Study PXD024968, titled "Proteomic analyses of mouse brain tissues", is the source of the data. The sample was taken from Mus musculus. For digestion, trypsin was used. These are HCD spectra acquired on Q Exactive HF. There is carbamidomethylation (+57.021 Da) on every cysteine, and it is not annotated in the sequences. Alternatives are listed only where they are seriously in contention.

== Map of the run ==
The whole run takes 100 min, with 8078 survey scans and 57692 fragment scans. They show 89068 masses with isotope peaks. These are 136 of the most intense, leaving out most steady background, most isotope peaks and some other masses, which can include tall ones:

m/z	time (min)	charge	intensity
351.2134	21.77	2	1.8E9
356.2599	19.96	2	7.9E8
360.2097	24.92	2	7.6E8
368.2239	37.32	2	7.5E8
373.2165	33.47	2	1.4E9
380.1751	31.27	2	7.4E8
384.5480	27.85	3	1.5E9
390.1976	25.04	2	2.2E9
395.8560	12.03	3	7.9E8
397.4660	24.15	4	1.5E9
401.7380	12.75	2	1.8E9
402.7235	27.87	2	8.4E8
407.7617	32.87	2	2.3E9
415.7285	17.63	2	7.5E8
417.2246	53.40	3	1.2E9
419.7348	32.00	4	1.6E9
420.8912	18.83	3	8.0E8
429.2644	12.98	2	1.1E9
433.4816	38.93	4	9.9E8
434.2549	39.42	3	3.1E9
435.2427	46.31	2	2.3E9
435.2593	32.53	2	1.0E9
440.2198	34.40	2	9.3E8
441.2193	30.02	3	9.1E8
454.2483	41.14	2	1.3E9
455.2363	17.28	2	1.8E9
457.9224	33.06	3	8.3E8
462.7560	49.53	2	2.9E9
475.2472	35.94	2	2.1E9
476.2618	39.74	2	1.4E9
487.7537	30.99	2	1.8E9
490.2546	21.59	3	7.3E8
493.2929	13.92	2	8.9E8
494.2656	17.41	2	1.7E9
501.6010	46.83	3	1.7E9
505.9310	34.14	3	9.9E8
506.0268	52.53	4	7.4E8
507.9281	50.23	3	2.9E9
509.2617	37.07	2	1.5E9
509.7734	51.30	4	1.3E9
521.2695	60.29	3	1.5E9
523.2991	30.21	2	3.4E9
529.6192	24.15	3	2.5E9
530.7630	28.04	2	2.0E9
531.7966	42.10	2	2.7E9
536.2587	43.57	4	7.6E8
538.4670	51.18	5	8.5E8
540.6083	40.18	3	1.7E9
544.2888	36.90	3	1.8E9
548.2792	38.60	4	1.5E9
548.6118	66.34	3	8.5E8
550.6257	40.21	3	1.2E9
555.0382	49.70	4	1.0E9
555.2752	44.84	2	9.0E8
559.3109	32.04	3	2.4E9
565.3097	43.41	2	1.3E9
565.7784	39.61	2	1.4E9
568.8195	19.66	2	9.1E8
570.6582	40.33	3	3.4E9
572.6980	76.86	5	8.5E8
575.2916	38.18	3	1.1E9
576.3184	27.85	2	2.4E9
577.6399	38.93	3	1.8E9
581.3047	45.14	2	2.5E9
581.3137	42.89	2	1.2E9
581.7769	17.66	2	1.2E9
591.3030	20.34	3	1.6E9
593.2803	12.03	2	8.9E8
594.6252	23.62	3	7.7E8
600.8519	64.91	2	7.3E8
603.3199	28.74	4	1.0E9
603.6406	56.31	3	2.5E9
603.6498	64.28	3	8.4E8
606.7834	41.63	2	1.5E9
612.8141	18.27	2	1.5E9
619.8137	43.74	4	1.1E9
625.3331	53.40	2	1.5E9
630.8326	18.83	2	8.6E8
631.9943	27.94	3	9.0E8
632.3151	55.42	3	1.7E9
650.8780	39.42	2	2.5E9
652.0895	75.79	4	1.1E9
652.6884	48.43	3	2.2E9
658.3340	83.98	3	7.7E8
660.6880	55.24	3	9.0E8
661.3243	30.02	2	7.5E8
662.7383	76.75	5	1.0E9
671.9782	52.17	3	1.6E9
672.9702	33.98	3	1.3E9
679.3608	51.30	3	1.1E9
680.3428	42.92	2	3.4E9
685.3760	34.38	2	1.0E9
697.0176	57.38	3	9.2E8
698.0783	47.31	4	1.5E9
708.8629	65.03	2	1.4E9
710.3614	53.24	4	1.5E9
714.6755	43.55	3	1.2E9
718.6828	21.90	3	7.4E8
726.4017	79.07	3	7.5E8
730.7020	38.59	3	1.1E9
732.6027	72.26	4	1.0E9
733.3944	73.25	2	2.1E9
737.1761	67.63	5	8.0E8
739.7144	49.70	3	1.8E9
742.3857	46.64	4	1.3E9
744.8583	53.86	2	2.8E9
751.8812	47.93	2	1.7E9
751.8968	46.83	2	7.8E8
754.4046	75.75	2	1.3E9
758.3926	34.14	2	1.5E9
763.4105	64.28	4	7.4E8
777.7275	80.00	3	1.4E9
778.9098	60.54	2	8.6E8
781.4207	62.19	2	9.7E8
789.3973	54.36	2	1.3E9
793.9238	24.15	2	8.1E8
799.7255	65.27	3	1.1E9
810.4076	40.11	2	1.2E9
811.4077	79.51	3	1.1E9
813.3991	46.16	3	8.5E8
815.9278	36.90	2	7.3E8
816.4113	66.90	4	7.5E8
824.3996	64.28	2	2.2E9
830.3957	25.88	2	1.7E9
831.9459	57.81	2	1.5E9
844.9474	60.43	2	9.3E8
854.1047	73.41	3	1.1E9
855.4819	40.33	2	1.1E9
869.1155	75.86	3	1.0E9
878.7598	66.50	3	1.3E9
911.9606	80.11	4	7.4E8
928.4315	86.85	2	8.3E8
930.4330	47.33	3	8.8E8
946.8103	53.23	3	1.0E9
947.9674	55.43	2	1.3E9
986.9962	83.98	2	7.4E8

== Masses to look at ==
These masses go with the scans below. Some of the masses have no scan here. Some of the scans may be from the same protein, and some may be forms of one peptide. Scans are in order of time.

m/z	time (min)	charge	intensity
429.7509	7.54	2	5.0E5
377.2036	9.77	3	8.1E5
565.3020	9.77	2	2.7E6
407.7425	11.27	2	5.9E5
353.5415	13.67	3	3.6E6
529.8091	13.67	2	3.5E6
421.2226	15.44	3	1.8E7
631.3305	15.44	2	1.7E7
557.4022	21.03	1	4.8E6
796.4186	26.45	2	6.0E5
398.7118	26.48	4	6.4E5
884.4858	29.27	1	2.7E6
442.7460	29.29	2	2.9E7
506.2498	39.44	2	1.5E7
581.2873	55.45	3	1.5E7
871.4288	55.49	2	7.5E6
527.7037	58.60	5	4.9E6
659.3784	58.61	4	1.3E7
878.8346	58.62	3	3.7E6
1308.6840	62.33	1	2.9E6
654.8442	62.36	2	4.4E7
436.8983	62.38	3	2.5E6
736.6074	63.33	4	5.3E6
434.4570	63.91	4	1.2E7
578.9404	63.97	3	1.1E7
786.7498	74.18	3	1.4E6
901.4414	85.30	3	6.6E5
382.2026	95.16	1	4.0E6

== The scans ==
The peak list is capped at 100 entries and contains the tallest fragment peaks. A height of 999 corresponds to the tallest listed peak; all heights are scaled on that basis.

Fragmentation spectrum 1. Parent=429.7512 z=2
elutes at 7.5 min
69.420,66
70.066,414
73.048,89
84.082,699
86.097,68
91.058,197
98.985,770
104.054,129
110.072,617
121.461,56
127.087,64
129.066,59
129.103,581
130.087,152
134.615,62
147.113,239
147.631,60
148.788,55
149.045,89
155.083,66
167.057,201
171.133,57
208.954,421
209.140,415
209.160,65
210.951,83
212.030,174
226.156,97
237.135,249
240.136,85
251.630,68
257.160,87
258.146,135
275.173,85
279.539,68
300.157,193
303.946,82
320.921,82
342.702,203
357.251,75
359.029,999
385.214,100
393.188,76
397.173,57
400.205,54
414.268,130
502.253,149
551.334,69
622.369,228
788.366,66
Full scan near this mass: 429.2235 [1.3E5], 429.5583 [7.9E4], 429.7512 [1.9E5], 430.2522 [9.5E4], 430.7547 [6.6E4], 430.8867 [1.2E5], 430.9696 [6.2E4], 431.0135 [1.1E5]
Proposed peptide: HVAHGPLK (99%)
Protein: Microtubule-associated protein (Map4, A0A0G2JFH2)
Peak annotations:
70.066,P immonium
84.082,K-NH3 immonium
86.097,L/I immonium
110.072,H immonium
129.103,y1-H2O+
130.087,y1-NH3+
147.113,y1+
209.140,a2+
237.135,b2+
251.630,b5++
300.157,b6++
357.251,y3+
414.268,y4+
502.253,b5+
551.334,y5+
622.369,y6+

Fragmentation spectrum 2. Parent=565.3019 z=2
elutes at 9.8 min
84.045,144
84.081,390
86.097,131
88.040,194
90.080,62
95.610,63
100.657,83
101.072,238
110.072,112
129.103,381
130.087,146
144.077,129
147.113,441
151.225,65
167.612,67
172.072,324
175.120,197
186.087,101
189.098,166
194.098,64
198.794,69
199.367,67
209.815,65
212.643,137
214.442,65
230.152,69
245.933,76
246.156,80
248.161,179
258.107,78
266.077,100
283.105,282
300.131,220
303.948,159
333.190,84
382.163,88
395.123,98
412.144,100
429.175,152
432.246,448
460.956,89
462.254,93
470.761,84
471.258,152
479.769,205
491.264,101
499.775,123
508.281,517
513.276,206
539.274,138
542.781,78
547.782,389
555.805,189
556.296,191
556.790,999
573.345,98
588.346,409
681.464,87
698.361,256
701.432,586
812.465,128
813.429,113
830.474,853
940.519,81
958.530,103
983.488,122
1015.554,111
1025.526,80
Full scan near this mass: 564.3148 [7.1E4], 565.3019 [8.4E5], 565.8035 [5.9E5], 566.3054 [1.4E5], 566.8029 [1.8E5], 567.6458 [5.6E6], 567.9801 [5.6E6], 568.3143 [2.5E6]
Proposed peptide: NGQEIRPSTK (99%)
Protein: Myosin-binding protein C, slow-type (Mybpc1, A0A571BEN1)
Peak annotations:
84.045,E-H2O immonium
84.081,K-NH3 immonium
86.097,L/I immonium
101.072,Q immonium
129.103,y1-H2O+
130.087,y1-NH3+
144.077,a2+
147.113,y1+
172.072,b2+
186.087,int GQ
230.152,y2-H2O+
248.161,y2+
258.107,int QE
283.105,b3-NH3+
300.131,b3+
412.144,b4-NH3+
429.175,b4+
432.246,y4+
470.761,y8-H2O++
471.258,y8-NH3++
479.769,y8++
508.281,y9++
556.296,parent-H2O++
556.790,parent-NH3++
588.346,y5+
698.361,b6+
701.432,y6+
812.465,y7-H2O+
830.474,y7+
940.519,y8-H2O+
958.530,y8+
983.488,b9+
1015.554,y9+

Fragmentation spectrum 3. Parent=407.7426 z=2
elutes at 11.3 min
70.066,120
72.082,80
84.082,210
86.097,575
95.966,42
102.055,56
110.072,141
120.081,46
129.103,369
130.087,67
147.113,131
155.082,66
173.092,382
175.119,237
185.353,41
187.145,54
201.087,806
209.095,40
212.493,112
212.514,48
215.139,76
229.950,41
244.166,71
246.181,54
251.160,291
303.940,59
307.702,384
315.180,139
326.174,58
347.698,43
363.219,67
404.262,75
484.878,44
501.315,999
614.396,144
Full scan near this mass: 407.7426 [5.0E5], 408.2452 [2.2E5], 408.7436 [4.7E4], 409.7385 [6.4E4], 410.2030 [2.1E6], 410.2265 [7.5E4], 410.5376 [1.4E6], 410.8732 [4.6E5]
Proposed peptide: AELPTKR (90%)
Protein: Echinoderm microtubule-associated protein-like 1 (Eml1, Q05BC3)
Peak annotations:
70.066,P immonium
84.082,K-NH3 immonium
86.097,L/I immonium
102.055,E immonium
173.092,a2+
175.119,y1+
201.087,b2+
251.160,y4++
307.702,y5++
363.219,y6-H2O++
404.262,y3+
501.315,y4+
614.396,y5+

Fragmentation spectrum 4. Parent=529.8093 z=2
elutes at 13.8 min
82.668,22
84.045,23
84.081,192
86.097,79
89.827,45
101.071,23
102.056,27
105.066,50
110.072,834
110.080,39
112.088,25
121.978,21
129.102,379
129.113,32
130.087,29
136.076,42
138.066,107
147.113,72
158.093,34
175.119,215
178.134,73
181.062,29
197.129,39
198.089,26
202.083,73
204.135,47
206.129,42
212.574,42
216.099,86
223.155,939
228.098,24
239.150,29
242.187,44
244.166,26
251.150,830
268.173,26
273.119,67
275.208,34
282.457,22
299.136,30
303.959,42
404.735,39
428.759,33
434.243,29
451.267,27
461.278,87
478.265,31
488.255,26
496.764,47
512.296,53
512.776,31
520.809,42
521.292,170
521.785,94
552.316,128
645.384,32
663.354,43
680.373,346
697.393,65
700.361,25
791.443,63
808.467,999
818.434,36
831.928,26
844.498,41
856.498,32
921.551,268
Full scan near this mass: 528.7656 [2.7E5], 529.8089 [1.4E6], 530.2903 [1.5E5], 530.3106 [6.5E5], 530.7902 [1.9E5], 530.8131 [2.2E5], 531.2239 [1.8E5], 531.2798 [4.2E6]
Proposed peptide: HLKQTYIR (99%)
Protein: Myosin-binding protein C, slow-type (Mybpc1, A0A571BEN1)
Peak annotations:
84.045,Q-NH3 immonium
84.081,K-NH3 immonium
86.097,L/I immonium
101.071,Q immonium
110.072,H immonium
112.088,R-NH3 immonium
129.113,R immonium
136.076,Y immonium
158.093,y1-NH3+
175.119,y1+
223.155,a2+
242.187,int LK
251.150,b2+
404.735,y6++
434.243,y3-NH3+
451.267,y3+
461.278,y7++
520.809,parent-H2O++
521.292,parent-NH3++
552.316,y4+
680.373,y5+
791.443,y6-NH3+
808.467,y6+
921.551,y7+

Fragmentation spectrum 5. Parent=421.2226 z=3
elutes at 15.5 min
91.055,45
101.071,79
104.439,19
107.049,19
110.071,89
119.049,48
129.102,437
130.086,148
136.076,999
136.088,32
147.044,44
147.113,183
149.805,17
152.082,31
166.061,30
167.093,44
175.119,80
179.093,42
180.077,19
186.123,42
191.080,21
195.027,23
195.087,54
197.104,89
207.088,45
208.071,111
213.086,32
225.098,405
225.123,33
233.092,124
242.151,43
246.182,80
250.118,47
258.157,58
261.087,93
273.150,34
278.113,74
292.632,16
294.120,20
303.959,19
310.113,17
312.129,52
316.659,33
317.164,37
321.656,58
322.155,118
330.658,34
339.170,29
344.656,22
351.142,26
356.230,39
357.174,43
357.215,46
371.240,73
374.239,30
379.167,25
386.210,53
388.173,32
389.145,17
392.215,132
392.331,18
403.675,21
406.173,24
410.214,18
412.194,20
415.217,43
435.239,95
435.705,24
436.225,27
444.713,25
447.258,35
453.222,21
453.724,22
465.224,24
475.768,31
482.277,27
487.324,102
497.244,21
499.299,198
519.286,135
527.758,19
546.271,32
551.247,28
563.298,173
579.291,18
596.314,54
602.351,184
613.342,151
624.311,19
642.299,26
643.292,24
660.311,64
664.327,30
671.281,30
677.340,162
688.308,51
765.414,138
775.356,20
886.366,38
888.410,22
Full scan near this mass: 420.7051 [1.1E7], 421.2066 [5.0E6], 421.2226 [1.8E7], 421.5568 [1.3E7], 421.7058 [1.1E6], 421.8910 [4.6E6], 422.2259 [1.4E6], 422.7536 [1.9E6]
Proposed peptide: SHSGKYDLQVK (99%)
Protein: Myosin-binding protein C, slow-type (Mybpc1, A0A571BEN1)
Peak annotations:
101.071,Q immonium
110.071,H immonium
129.102,y1-H2O+
130.086,y1-NH3+
136.076,Y immonium
147.113,y1+
186.123,int GK
197.104,a2+
207.088,b2-H2O+
225.098,b2+
242.151,int LQ
246.182,y2+
294.120,b3-H2O+
312.129,b3+
321.656,b6-H2O++
330.658,b6++
351.142,b4-H2O+
356.230,y3-H2O+
357.174,int DLQ
357.215,y3-NH3+
374.239,y3+
379.167,b7-H2O++
388.173,b7++
392.215,y10+++
410.214,int HSGK
415.217,parent-H2O+++
435.705,b8-H2O++
444.713,b8++
447.258,y7++
475.768,y8++
487.324,y4+
497.244,b5+
519.286,y9++
602.351,y5+
642.299,b6-H2O+
660.311,b6+
765.414,y6+

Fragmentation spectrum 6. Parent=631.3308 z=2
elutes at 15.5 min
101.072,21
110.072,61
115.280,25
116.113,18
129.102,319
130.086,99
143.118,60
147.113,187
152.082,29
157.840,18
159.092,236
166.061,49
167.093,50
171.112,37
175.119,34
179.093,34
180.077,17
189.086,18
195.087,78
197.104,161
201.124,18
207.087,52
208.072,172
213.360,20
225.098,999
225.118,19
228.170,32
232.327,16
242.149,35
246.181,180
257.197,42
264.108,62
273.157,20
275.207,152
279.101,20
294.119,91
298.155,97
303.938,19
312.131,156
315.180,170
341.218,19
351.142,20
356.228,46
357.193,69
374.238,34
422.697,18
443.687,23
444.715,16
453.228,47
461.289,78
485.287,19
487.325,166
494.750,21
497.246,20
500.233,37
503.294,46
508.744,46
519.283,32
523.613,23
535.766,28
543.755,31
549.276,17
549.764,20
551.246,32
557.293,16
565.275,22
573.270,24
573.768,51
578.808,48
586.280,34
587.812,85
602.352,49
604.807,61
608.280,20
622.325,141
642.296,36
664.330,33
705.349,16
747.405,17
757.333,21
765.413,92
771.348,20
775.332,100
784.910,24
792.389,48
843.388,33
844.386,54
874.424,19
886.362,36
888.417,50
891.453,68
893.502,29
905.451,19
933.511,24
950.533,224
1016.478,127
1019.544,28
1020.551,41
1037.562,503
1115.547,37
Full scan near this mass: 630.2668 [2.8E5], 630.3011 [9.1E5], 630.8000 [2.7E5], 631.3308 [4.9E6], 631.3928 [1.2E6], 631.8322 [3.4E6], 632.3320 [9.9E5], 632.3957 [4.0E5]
Same neutral mass as scan 5, in a different charge state and at about the same time. The peaks in common include scan 5's b8++, y1+, y2+, y3+, y4+, y5+, y6+ and y9++.
Proposed peptide: SHSGKYDLQVK (99%)
Protein: Myosin-binding protein C, slow-type (Mybpc1, A0A571BEN1)
Peak annotations:
101.072,Q immonium
110.072,H immonium
129.102,y1-H2O+
130.086,y1-NH3+
147.113,y1+
197.104,a2+
207.087,b2-H2O+
225.098,b2+
228.170,y2-H2O+
242.149,int LQ
246.181,y2+
273.157,int SGK
294.119,b3-H2O+
312.131,b3+
341.218,int LQV
351.142,b4-H2O+
356.228,y3-H2O+
374.238,y3+
444.715,b8++
487.325,y4+
497.246,b5+
500.233,b9-NH3++
508.744,b9++
519.283,y9++
549.276,b10-H2O++
549.764,b10-NH3++
578.808,y10-H2O++
587.812,y10++
602.352,y5+
622.325,parent-H2O++
642.296,b6-H2O+
747.405,y6-H2O+
757.333,b7-H2O+
765.413,y6+
775.332,b7+
888.417,b8+
893.502,y7+
933.511,y8-NH3+
950.533,y8+
1016.478,b9+
1019.544,y9-H2O+
1020.551,y9-NH3+
1037.562,y9+
1115.547,b10+

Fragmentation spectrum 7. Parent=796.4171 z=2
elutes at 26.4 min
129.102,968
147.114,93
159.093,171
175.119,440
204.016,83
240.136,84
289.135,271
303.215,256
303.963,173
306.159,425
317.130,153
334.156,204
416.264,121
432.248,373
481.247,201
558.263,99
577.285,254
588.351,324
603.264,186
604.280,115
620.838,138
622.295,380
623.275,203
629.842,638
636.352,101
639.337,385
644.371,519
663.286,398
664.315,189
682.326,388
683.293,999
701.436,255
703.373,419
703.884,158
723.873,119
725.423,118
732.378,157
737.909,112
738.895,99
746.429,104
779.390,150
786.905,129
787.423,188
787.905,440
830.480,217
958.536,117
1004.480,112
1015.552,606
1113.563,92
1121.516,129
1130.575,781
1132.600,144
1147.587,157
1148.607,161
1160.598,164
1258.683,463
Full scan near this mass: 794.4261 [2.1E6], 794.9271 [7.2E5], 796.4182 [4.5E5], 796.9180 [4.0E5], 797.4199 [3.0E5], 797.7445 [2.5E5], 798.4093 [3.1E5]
Relative to scan 2, the neutral mass is about 462.23 Da heavier. The peaks in common include that scan's y1+, y4+, y5+, y6+, y7+, y8+ and y9+. Moved by the same mass: scan 2's b6+ to 1160.598 (b9+ here).
Proposed peptide: WFKN[Deamidated]GQEIRPSTK (99%)
Protein: Myosin-binding protein C, slow-type (Mybpc1, A0A571BEN1)
Peak annotations:
129.102,y1-H2O+
147.114,y1+
159.093,W immonium
306.159,a2+
334.156,b2+
432.248,y4+
577.285,b4+
588.351,y5+
620.838,y11-H2O++
629.842,y11++
664.315,b11-NH3++
701.436,y6+
703.373,y12++
787.423,parent-H2O++
787.905,parent-NH3++
830.480,y7+
958.536,y8+
1004.480,b8+
1015.552,y9+
1113.563,y10-NH3+
1130.575,y10+
1132.600,a9+
1160.598,b9+
1258.683,y11+

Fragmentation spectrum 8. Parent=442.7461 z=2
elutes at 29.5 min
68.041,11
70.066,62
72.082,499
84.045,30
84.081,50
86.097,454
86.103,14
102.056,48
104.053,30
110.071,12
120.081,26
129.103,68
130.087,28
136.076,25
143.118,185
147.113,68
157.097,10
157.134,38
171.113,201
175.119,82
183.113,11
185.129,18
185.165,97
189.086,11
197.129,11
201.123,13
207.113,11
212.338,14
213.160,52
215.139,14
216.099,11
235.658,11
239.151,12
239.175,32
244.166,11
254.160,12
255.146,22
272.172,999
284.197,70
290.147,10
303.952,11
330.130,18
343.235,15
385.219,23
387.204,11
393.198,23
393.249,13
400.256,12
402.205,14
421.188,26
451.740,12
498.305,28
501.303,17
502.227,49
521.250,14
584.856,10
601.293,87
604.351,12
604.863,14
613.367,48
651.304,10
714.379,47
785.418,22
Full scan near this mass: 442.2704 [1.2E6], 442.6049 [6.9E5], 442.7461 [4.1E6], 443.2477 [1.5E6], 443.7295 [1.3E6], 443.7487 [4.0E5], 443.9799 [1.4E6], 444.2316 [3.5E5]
Proposed peptide: VAIVDDPR (99%)
Protein: Myosin-binding protein C, slow-type (Mybpc1, A0A571BEN1)
Peak annotations:
70.066,P immonium
72.082,V immonium
86.097,L/I immonium
143.118,a2+
157.134,int AI-CO
171.113,b2+
175.119,y1+
185.129,int AI
185.165,int IV-CO
213.160,int IV
254.160,y2-H2O+
255.146,y2-NH3+
272.172,y2+
284.197,b3+
330.130,int VDD
502.227,y4+
601.293,y5+
714.379,y6+
785.418,y7+

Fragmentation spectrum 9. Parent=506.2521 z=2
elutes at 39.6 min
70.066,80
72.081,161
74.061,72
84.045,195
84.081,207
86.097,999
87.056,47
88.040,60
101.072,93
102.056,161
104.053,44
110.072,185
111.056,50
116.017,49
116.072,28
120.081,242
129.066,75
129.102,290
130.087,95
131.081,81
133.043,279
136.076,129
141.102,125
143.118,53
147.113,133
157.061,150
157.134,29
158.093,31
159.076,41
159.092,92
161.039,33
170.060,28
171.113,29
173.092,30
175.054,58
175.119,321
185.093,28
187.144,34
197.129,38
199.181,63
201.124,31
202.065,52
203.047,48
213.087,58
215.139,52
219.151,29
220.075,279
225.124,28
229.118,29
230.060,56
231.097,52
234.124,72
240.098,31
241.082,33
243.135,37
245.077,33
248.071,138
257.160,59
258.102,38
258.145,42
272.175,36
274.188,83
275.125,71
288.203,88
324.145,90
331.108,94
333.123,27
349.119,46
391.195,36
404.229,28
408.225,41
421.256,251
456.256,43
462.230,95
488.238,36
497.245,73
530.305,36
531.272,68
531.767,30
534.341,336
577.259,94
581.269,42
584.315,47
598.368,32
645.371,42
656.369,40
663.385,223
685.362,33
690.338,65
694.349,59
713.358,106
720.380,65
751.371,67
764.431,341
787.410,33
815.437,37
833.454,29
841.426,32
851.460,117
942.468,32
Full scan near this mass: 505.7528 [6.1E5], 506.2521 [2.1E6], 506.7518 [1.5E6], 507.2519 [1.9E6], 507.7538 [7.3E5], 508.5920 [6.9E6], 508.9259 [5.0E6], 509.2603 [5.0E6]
Proposed peptide: CSTELFVR (99%)
Protein: Myosin-binding protein C, slow-type (Mybpc1, A0A571BEN1)
Peak annotations:
72.081,V immonium
74.061,T immonium
84.045,E-H2O immonium
86.097,L/I immonium
102.056,E immonium
120.081,F immonium
133.043,a1+
158.093,y1-NH3+
175.119,y1+
213.087,int TE-H2O
215.139,int EL-CO
220.075,a2+
225.124,int EL-H2O
230.060,b2-H2O+
231.097,int TE
243.135,int EL
248.071,b2+
257.160,y2-NH3+
274.188,y2+
331.108,b3-H2O+
349.119,b3+
404.229,y3-NH3+
421.256,y3+
497.245,parent-H2O++
534.341,y4+
645.371,y5-H2O+
663.385,y5+
764.431,y6+
833.454,y7-H2O+
851.460,y7+

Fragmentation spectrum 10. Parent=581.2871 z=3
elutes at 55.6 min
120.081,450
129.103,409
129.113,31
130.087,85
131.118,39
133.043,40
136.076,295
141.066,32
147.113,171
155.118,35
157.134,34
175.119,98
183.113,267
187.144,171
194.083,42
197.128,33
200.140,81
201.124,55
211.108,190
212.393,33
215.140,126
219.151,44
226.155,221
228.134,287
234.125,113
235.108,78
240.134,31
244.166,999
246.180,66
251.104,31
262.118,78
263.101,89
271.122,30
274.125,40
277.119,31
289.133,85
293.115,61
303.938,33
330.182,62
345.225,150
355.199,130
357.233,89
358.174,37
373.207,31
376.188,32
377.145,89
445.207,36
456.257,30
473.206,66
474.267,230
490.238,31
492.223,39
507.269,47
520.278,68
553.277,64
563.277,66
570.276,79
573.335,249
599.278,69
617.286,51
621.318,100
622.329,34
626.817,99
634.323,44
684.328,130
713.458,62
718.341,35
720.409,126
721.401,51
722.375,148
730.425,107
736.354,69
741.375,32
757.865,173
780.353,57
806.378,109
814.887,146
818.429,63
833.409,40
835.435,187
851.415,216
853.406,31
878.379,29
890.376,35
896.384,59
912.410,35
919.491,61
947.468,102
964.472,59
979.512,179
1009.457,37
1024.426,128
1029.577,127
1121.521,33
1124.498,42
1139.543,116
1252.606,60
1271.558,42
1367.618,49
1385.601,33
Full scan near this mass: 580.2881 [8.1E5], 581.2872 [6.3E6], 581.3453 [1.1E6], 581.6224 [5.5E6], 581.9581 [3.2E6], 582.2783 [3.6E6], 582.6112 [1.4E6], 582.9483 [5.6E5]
Proposed peptide: LNFDLCKETTFEPK (99%)
Protein: Myosin-binding protein C, slow-type (Mybpc1, A0A571BEN1)
Peak annotations:
120.081,F immonium
129.103,y1-H2O+
130.087,y1-NH3+
133.043,C(cam) immonium
147.113,y1+
200.140,a2+
211.108,b2-NH3+
226.155,y2-H2O+
228.134,b2+
234.125,int NF-CO
235.108,int FD-CO
244.166,y2+
262.118,int NF
263.101,int FD
277.119,int FE
289.133,int CK
355.199,y3-H2O+
358.174,b3-NH3+
373.207,y3+
376.188,int FDL
377.145,int NFD
473.206,b4-NH3+
520.278,y4+
570.276,y9++
621.318,y5+
626.817,y10++
684.328,y11++
722.375,y6+
757.865,y12++
806.378,y13-NH3++
814.887,y13++
833.409,y7-H2O+
851.415,y7+
979.512,y8+
1121.521,b9+
1139.543,y9+

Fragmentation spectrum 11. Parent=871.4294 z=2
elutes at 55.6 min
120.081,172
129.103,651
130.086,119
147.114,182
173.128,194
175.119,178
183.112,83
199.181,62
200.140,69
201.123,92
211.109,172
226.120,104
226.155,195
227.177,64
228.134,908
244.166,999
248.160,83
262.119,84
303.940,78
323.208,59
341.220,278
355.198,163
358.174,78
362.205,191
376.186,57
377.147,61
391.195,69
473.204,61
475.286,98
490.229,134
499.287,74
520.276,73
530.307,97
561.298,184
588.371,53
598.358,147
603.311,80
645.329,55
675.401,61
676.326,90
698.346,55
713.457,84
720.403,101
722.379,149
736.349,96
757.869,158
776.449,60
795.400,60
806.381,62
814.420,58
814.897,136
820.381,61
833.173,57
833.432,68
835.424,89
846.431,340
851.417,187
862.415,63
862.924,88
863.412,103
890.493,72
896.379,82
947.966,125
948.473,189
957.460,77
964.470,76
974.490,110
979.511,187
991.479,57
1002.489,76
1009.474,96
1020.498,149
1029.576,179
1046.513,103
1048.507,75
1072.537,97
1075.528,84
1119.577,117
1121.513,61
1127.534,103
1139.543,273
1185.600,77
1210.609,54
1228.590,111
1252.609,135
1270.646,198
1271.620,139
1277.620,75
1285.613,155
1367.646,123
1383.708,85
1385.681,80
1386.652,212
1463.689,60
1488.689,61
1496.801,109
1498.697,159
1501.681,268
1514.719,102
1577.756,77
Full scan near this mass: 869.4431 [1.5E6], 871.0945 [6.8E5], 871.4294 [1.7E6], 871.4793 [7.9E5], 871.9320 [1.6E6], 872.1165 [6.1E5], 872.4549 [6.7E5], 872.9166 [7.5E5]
Same neutral mass as scan 10, in a different charge state and at about the same time. The peaks in common include scan 10's y2+, y4+, y6+, y7+, y8+, y9+, y12++ and y13++.
Proposed peptide: LNFDLCKETTFEPK (99%)
Protein: Myosin-binding protein C, slow-type (Mybpc1, A0A571BEN1)
Peak annotations:
120.081,F immonium
129.103,y1-H2O+
130.086,y1-NH3+
147.114,y1+
200.140,a2+
211.109,b2-NH3+
226.155,y2-H2O+
228.134,b2+
244.166,y2+
262.119,int NF
355.198,y3-H2O+
358.174,b3-NH3+
376.186,int FDL
377.147,int NFD
473.204,b4-NH3+
490.229,b4+
520.276,y4+
603.311,b5+
676.326,b11-H2O++
722.379,y6+
757.869,y12++
806.381,y13-NH3++
814.897,y13++
851.417,y7+
862.415,parent-H2O++
862.924,parent-NH3++
979.511,y8+
1002.489,b8-H2O+
1020.498,b8+
1121.513,b9+
1139.543,y9+
1252.609,y10+
1367.646,y11+
1498.697,b12+
1514.719,y12+
1577.756,b13-H2O+
Probable second peptide in the scan: NKDTGTYEDFVEGLR, 2+, precursor 872.41. Ions: y1+ 175.119, y6+ 720.403, y8+ 964.470, y9+ 1127.534, y10+ 1228.590, y11+ 1285.613, y12+ 1386.652, y13+ 1501.681

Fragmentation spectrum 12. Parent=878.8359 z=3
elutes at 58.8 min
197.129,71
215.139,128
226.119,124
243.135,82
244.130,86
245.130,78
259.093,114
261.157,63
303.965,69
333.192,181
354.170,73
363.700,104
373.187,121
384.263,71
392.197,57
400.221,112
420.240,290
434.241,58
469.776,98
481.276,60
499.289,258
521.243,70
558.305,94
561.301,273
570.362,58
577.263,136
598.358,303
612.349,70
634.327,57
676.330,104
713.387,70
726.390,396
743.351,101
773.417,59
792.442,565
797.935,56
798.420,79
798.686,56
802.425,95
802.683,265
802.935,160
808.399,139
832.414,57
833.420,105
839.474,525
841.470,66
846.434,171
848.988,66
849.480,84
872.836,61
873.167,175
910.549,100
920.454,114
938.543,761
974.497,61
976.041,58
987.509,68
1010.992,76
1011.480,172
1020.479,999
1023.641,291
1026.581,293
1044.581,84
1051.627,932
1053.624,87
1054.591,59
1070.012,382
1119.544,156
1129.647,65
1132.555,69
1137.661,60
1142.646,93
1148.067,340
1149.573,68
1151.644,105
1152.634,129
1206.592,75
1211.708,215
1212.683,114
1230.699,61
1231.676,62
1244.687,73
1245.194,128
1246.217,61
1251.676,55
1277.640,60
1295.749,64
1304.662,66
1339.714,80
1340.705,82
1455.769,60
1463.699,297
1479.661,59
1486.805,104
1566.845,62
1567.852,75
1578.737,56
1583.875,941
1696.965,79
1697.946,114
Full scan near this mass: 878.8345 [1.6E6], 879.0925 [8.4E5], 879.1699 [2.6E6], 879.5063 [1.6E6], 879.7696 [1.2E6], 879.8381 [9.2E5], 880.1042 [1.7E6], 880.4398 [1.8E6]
Proposed peptide: RVGEAVNLVIPFQGKPRPELTWK (99%)
Protein: Myosin-binding protein C, slow-type (Mybpc1, A0A571BEN1)
Peak annotations:
197.129,int LT-H2O
215.139,int LT
243.135,int EL
245.130,int PF
333.192,y2+
363.700,b7++
373.187,int PFQ
420.240,b8++
434.241,y3+
469.776,b9++
558.305,int PFQGK
612.349,b6+
726.390,b7+
773.417,y6+
792.442,y13++
839.474,b8+
848.988,y14++
872.836,parent-H2O+++
873.167,parent-NH3+++
910.549,a9+
938.543,b9+
1026.581,y8+
1044.581,b19++
1051.627,b10+
1137.661,y9-NH3+
1142.646,b21-H2O++
1151.644,b21++
1152.634,y20-H2O++
1211.708,y10+
1230.699,y22-H2O++
1244.687,b22++
1245.194,b22++ M+1
1295.749,b12+
1486.805,y12+
1566.845,y13-NH3+
1567.852,y13-NH3+ M+1
1583.875,y13+
1696.965,y14+

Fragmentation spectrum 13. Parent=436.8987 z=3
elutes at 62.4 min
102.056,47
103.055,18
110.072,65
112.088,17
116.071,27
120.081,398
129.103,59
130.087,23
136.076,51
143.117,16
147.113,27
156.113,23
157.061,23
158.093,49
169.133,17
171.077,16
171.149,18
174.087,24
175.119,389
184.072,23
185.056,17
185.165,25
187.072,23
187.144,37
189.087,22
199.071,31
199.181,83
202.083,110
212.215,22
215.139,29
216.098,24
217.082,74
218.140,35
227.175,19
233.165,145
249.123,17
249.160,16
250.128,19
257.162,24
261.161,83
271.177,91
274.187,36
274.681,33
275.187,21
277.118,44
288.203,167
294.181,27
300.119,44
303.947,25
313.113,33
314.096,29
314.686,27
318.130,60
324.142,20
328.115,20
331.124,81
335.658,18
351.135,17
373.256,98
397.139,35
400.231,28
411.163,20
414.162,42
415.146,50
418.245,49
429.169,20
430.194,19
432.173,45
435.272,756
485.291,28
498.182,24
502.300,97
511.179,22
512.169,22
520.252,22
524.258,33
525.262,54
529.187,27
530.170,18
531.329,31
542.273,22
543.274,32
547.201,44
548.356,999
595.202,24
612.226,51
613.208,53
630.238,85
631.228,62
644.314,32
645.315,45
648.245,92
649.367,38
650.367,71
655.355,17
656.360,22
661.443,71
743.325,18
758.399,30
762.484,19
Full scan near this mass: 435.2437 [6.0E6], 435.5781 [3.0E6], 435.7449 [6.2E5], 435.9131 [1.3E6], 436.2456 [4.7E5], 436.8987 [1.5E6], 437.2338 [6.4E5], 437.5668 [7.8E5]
Proposed peptide: NSETDTIIFIR (99%)
Protein: Myosin-binding protein C, slow-type (Mybpc1, A0A571BEN1)
Peak annotations:
102.056,E immonium
112.088,R-NH3 immonium
120.081,F immonium
158.093,y1-NH3+
174.087,a2+
175.119,y1+
184.072,b2-H2O+
185.056,b2-NH3+
187.144,int TI-CO
189.087,int SE-CO
199.071,int SE-H2O
199.181,int II-CO
202.083,b2+
215.139,int TI
217.082,int SE
218.140,y3++
227.175,int II
233.165,int IF-CO
261.161,int IF
271.177,y2-NH3+
274.681,y4++
288.203,y2+
300.119,int SET-H2O
313.113,b3-H2O+
314.096,b3-NH3+
318.130,int SET
331.124,b3+
414.162,b4-H2O+
415.146,b4-NH3+
418.245,y3-NH3+
432.173,b4+
435.272,y3+
529.187,b5-H2O+
530.170,b5-NH3+
531.329,y4-NH3+
547.201,b5+
548.356,y4+
630.238,b6-H2O+
631.228,b6-NH3+
648.245,b6+
661.443,y5+
743.325,b7-H2O+
762.484,y6+

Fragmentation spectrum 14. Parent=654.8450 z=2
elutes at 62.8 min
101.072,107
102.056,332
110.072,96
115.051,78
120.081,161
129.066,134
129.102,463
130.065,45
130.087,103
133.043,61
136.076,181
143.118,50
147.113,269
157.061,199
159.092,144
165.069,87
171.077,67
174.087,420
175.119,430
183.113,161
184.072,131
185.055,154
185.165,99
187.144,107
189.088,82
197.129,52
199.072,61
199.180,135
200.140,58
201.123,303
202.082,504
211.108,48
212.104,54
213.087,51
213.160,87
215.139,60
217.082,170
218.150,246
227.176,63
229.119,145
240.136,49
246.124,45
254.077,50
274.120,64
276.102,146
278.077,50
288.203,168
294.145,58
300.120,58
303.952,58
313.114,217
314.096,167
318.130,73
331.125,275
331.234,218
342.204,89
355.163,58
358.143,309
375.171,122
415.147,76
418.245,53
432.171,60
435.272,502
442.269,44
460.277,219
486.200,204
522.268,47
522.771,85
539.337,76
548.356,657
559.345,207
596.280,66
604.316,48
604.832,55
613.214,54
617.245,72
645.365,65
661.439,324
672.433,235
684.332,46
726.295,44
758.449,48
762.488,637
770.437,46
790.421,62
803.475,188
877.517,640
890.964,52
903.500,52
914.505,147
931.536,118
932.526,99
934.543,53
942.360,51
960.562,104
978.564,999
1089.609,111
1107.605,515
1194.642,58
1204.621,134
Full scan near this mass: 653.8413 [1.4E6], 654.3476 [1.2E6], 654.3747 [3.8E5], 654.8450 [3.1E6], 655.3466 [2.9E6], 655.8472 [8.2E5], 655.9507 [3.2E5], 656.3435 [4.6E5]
Same neutral mass as scan 13, in a different charge state and at about the same time. Shared peaks include that scan's b3+, b4+, y1+, y2+, y3+, y4+, y5+ and y6+.
Proposed peptide: NSETDTIIFIR (99%)
Protein: Myosin-binding protein C, slow-type (Mybpc1, A0A571BEN1)
Peak annotations:
102.056,E immonium
120.081,F immonium
174.087,a2+
175.119,y1+
184.072,b2-H2O+
185.055,b2-NH3+
187.144,int TI-CO
189.088,int SE-CO
197.129,int TI-H2O
199.072,int SE-H2O
199.180,int II-CO
202.082,b2+
215.139,int TI
217.082,int SE
227.176,int II
288.203,y2+
300.120,int SET-H2O
313.114,b3-H2O+
314.096,b3-NH3+
318.130,int SET
331.125,b3+
415.147,b4-NH3+
418.245,y3-NH3+
432.171,b4+
435.272,y3+
548.356,y4+
661.439,y5+
762.488,y6+
877.517,y7+
978.564,y8+
1107.605,y9+
1194.642,y10+

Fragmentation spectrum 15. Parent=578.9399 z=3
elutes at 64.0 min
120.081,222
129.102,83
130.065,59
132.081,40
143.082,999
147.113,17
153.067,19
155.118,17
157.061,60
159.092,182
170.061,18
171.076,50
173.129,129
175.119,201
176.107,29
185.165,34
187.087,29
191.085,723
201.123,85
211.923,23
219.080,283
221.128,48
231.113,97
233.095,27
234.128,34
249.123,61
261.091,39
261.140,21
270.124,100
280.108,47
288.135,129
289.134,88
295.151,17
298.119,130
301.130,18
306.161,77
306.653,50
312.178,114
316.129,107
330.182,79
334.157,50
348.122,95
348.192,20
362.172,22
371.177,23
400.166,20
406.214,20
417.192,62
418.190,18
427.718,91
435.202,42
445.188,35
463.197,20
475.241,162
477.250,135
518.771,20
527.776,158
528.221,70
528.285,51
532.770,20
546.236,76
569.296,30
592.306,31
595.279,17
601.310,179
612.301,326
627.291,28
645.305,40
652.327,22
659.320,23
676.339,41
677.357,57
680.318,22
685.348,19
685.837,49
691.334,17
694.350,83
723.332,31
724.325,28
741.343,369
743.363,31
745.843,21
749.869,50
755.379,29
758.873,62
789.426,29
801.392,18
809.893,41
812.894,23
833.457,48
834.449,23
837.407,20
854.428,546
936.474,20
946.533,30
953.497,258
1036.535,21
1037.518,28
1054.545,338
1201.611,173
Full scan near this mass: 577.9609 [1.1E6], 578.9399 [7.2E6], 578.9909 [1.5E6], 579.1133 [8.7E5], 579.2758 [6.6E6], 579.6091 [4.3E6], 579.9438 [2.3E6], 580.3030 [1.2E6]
Proposed peptide: SMEWFTVIEHYHR (99%)
Protein: Myosin-binding protein C, slow-type (Mybpc1, A0A571BEN1)
Peak annotations:
120.081,F immonium
159.092,W immonium
173.129,int TV-CO
175.119,y1+
191.085,a2+
201.123,int TV
219.080,b2+
221.128,int FT-CO
231.113,int FT-H2O
233.095,int ME-CO
249.123,int FT
261.091,int ME
288.135,int EW-CO
295.151,y2-NH3+
298.119,int EW-H2O
301.130,int HY
306.161,int WF-CO
306.653,y4++
312.178,y2+
316.129,int EW
330.182,int FTV-H2O
334.157,int WF
348.122,b3+
348.192,int FTV
362.172,y5-H2O++
371.177,y5++
417.192,int WFT-H2O
427.718,y6++
435.202,int WFT
445.188,int EWF-H2O
463.197,int EWF
475.241,y3+
477.250,y7++
518.771,y8-H2O++
527.776,y8++
592.306,y9-H2O++
595.279,y4-NH3+
601.310,y9++
612.301,y4+
685.348,y10-H2O++
685.837,y10-NH3++
694.350,y10++
723.332,y5-H2O+
741.343,y5+
749.869,y11-H2O++
758.873,y11++
837.407,y6-NH3+
854.428,y6+
936.474,y7-NH3+
953.497,y7+
1036.535,y8-H2O+
1037.518,y8-NH3+
1054.545,y8+
1201.611,y9+
Probable second peptide in the scan: SKFGANAILGVSLAVCK, 3+, precursor 578.99. Ions: y1+ 147.113, y3+ 406.214, b7+ 676.339, b8+ 789.426, y8+ 833.457

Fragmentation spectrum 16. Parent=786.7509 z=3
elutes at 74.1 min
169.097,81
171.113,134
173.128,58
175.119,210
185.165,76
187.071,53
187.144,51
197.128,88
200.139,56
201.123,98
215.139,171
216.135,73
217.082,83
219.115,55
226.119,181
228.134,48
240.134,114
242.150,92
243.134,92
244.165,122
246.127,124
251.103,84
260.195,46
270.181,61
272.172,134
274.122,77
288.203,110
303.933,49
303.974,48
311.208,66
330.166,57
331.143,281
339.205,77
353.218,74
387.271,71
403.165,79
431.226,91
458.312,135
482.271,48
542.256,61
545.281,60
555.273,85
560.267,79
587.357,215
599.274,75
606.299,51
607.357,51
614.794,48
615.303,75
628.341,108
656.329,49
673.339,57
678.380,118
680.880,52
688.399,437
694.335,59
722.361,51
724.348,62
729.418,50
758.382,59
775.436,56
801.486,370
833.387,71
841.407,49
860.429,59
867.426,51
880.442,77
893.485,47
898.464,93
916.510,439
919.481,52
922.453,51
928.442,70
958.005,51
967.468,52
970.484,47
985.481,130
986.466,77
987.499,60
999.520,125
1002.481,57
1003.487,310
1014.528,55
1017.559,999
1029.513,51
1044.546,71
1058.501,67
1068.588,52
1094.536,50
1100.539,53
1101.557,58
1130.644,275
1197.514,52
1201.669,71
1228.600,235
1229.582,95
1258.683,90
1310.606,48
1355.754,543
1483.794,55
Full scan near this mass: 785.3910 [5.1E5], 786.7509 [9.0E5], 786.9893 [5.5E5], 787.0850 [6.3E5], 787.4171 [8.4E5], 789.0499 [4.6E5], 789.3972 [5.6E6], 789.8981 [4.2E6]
Proposed peptide: GLCLESSKQPGAITDLTEAVLR (99%)
Protein: Microtubule-associated protein (Map4, A0A0G2JFH2)
Peak annotations:
171.113,b2+
175.119,y1+
187.144,int IT-CO
197.128,int IT-H2O
215.139,int IT
216.135,int SK
217.082,int ES
226.119,int QP
242.150,int GAI
243.134,int LE
246.127,int LC-CO
274.122,int LC
288.203,y2+
330.166,int LES
331.143,b3+
339.205,int PGAI
387.271,y3+
403.165,int CLE
431.226,int SSKQ
458.312,y4+
542.256,b10-NH3++
555.273,int PGAITD
587.357,y5+
678.380,y13++
688.399,y6+
801.486,y7+
893.485,y17++
916.510,y8+
958.005,y18++
985.481,b9-H2O+
986.466,b9-NH3+
1003.487,b9+
1017.559,y9+
1100.539,b10+
1130.644,y10+
1201.669,y11+
1228.600,b12+
1355.754,y13+

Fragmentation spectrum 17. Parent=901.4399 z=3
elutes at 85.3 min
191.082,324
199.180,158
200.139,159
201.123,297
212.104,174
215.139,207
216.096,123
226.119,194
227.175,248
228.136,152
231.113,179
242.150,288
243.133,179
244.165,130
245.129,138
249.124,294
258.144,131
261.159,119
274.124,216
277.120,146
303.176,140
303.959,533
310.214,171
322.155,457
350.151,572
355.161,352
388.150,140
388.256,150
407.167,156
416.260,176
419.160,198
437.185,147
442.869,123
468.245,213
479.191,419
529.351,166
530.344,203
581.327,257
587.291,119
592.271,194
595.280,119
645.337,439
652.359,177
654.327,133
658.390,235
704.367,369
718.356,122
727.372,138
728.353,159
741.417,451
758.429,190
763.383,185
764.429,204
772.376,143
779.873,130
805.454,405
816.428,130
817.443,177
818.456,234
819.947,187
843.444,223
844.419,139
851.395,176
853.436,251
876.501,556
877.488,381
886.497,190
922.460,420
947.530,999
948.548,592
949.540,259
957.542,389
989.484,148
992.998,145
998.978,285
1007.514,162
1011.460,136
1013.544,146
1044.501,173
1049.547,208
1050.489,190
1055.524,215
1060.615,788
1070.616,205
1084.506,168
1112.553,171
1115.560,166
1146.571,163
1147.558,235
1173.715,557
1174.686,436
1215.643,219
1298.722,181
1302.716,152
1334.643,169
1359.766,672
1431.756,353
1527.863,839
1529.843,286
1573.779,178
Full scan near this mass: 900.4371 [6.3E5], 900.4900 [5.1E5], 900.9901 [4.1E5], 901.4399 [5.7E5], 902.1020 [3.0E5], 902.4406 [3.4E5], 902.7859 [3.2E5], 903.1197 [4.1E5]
Proposed peptide: YWELIYEDCMDLIAKLPCVAAK isolated at M+1 (90%)
Protein: Citrate synthase, mitochondrial (Cs, Q9CZU6)
Peak annotations:
200.139,y2-H2O+
201.123,y2-NH3+
322.155,a2+
350.151,b2+
388.256,y4+
479.191,b3+
592.271,b4+
645.337,y6+
758.429,y7+
844.419,y15-NH3++
957.542,y9+
998.978,y17++
1055.524,y18++

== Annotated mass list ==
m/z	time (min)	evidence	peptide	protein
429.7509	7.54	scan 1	HVAHGPLK	Map4
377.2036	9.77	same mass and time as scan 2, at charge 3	NGQEIRPSTK	Mybpc1
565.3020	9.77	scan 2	NGQEIRPSTK	Mybpc1
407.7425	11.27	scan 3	AELPTKR	Eml1
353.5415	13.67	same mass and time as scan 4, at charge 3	HLKQTYIR	Mybpc1
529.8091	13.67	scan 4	HLKQTYIR	Mybpc1
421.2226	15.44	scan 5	SHSGKYDLQVK	Mybpc1
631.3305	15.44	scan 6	SHSGKYDLQVK	Mybpc1
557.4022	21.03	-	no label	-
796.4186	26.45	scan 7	WFKN[Deamidated]GQEIRPSTK	Mybpc1
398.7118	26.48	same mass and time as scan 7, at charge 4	WFKN[Deamidated]GQEIRPSTK	Mybpc1
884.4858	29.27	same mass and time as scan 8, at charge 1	VAIVDDPR	Mybpc1
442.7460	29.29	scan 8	VAIVDDPR	Mybpc1
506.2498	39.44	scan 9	CSTELFVR	Mybpc1
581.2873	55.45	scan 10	LNFDLCKETTFEPK	Mybpc1
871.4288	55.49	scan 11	LNFDLCKETTFEPK	Mybpc1
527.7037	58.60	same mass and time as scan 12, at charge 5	RVGEAVNLVIPFQGKPRPELTWK	Mybpc1
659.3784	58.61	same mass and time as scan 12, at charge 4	RVGEAVNLVIPFQGKPRPELTWK	Mybpc1
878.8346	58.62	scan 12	RVGEAVNLVIPFQGKPRPELTWK	Mybpc1
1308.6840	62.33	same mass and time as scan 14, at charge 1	NSETDTIIFIR	Mybpc1
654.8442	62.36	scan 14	NSETDTIIFIR	Mybpc1
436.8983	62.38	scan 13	NSETDTIIFIR	Mybpc1
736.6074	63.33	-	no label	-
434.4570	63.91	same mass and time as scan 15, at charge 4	SMEWFTVIEHYHR	Mybpc1
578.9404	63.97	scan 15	SMEWFTVIEHYHR	Mybpc1
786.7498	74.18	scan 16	GLCLESSKQPGAITDLTEAVLR	Map4
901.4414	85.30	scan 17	YWELIYEDCMDLIAKLPCVAAK isolated at M+1	Cs
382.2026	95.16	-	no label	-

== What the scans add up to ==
- Scans 1 and 16: 2 peptides of Microtubule-associated protein (Map4, A0A0G2JFH2). These scans cover residues 163-170 and 449-470 of its 1441 residues.
- Scans 2, 4, 5, 6, 7, 8, 9, 10, 11, 12, 13, 14 and 15: 10 peptides of Myosin-binding protein C, slow-type (Mybpc1, A0A571BEN1). These scans cover residues 272-284, 318-325, 656-669, 813-843, 858-868, 873-883, 944-956 and 1054-1061 of its 1139 residues.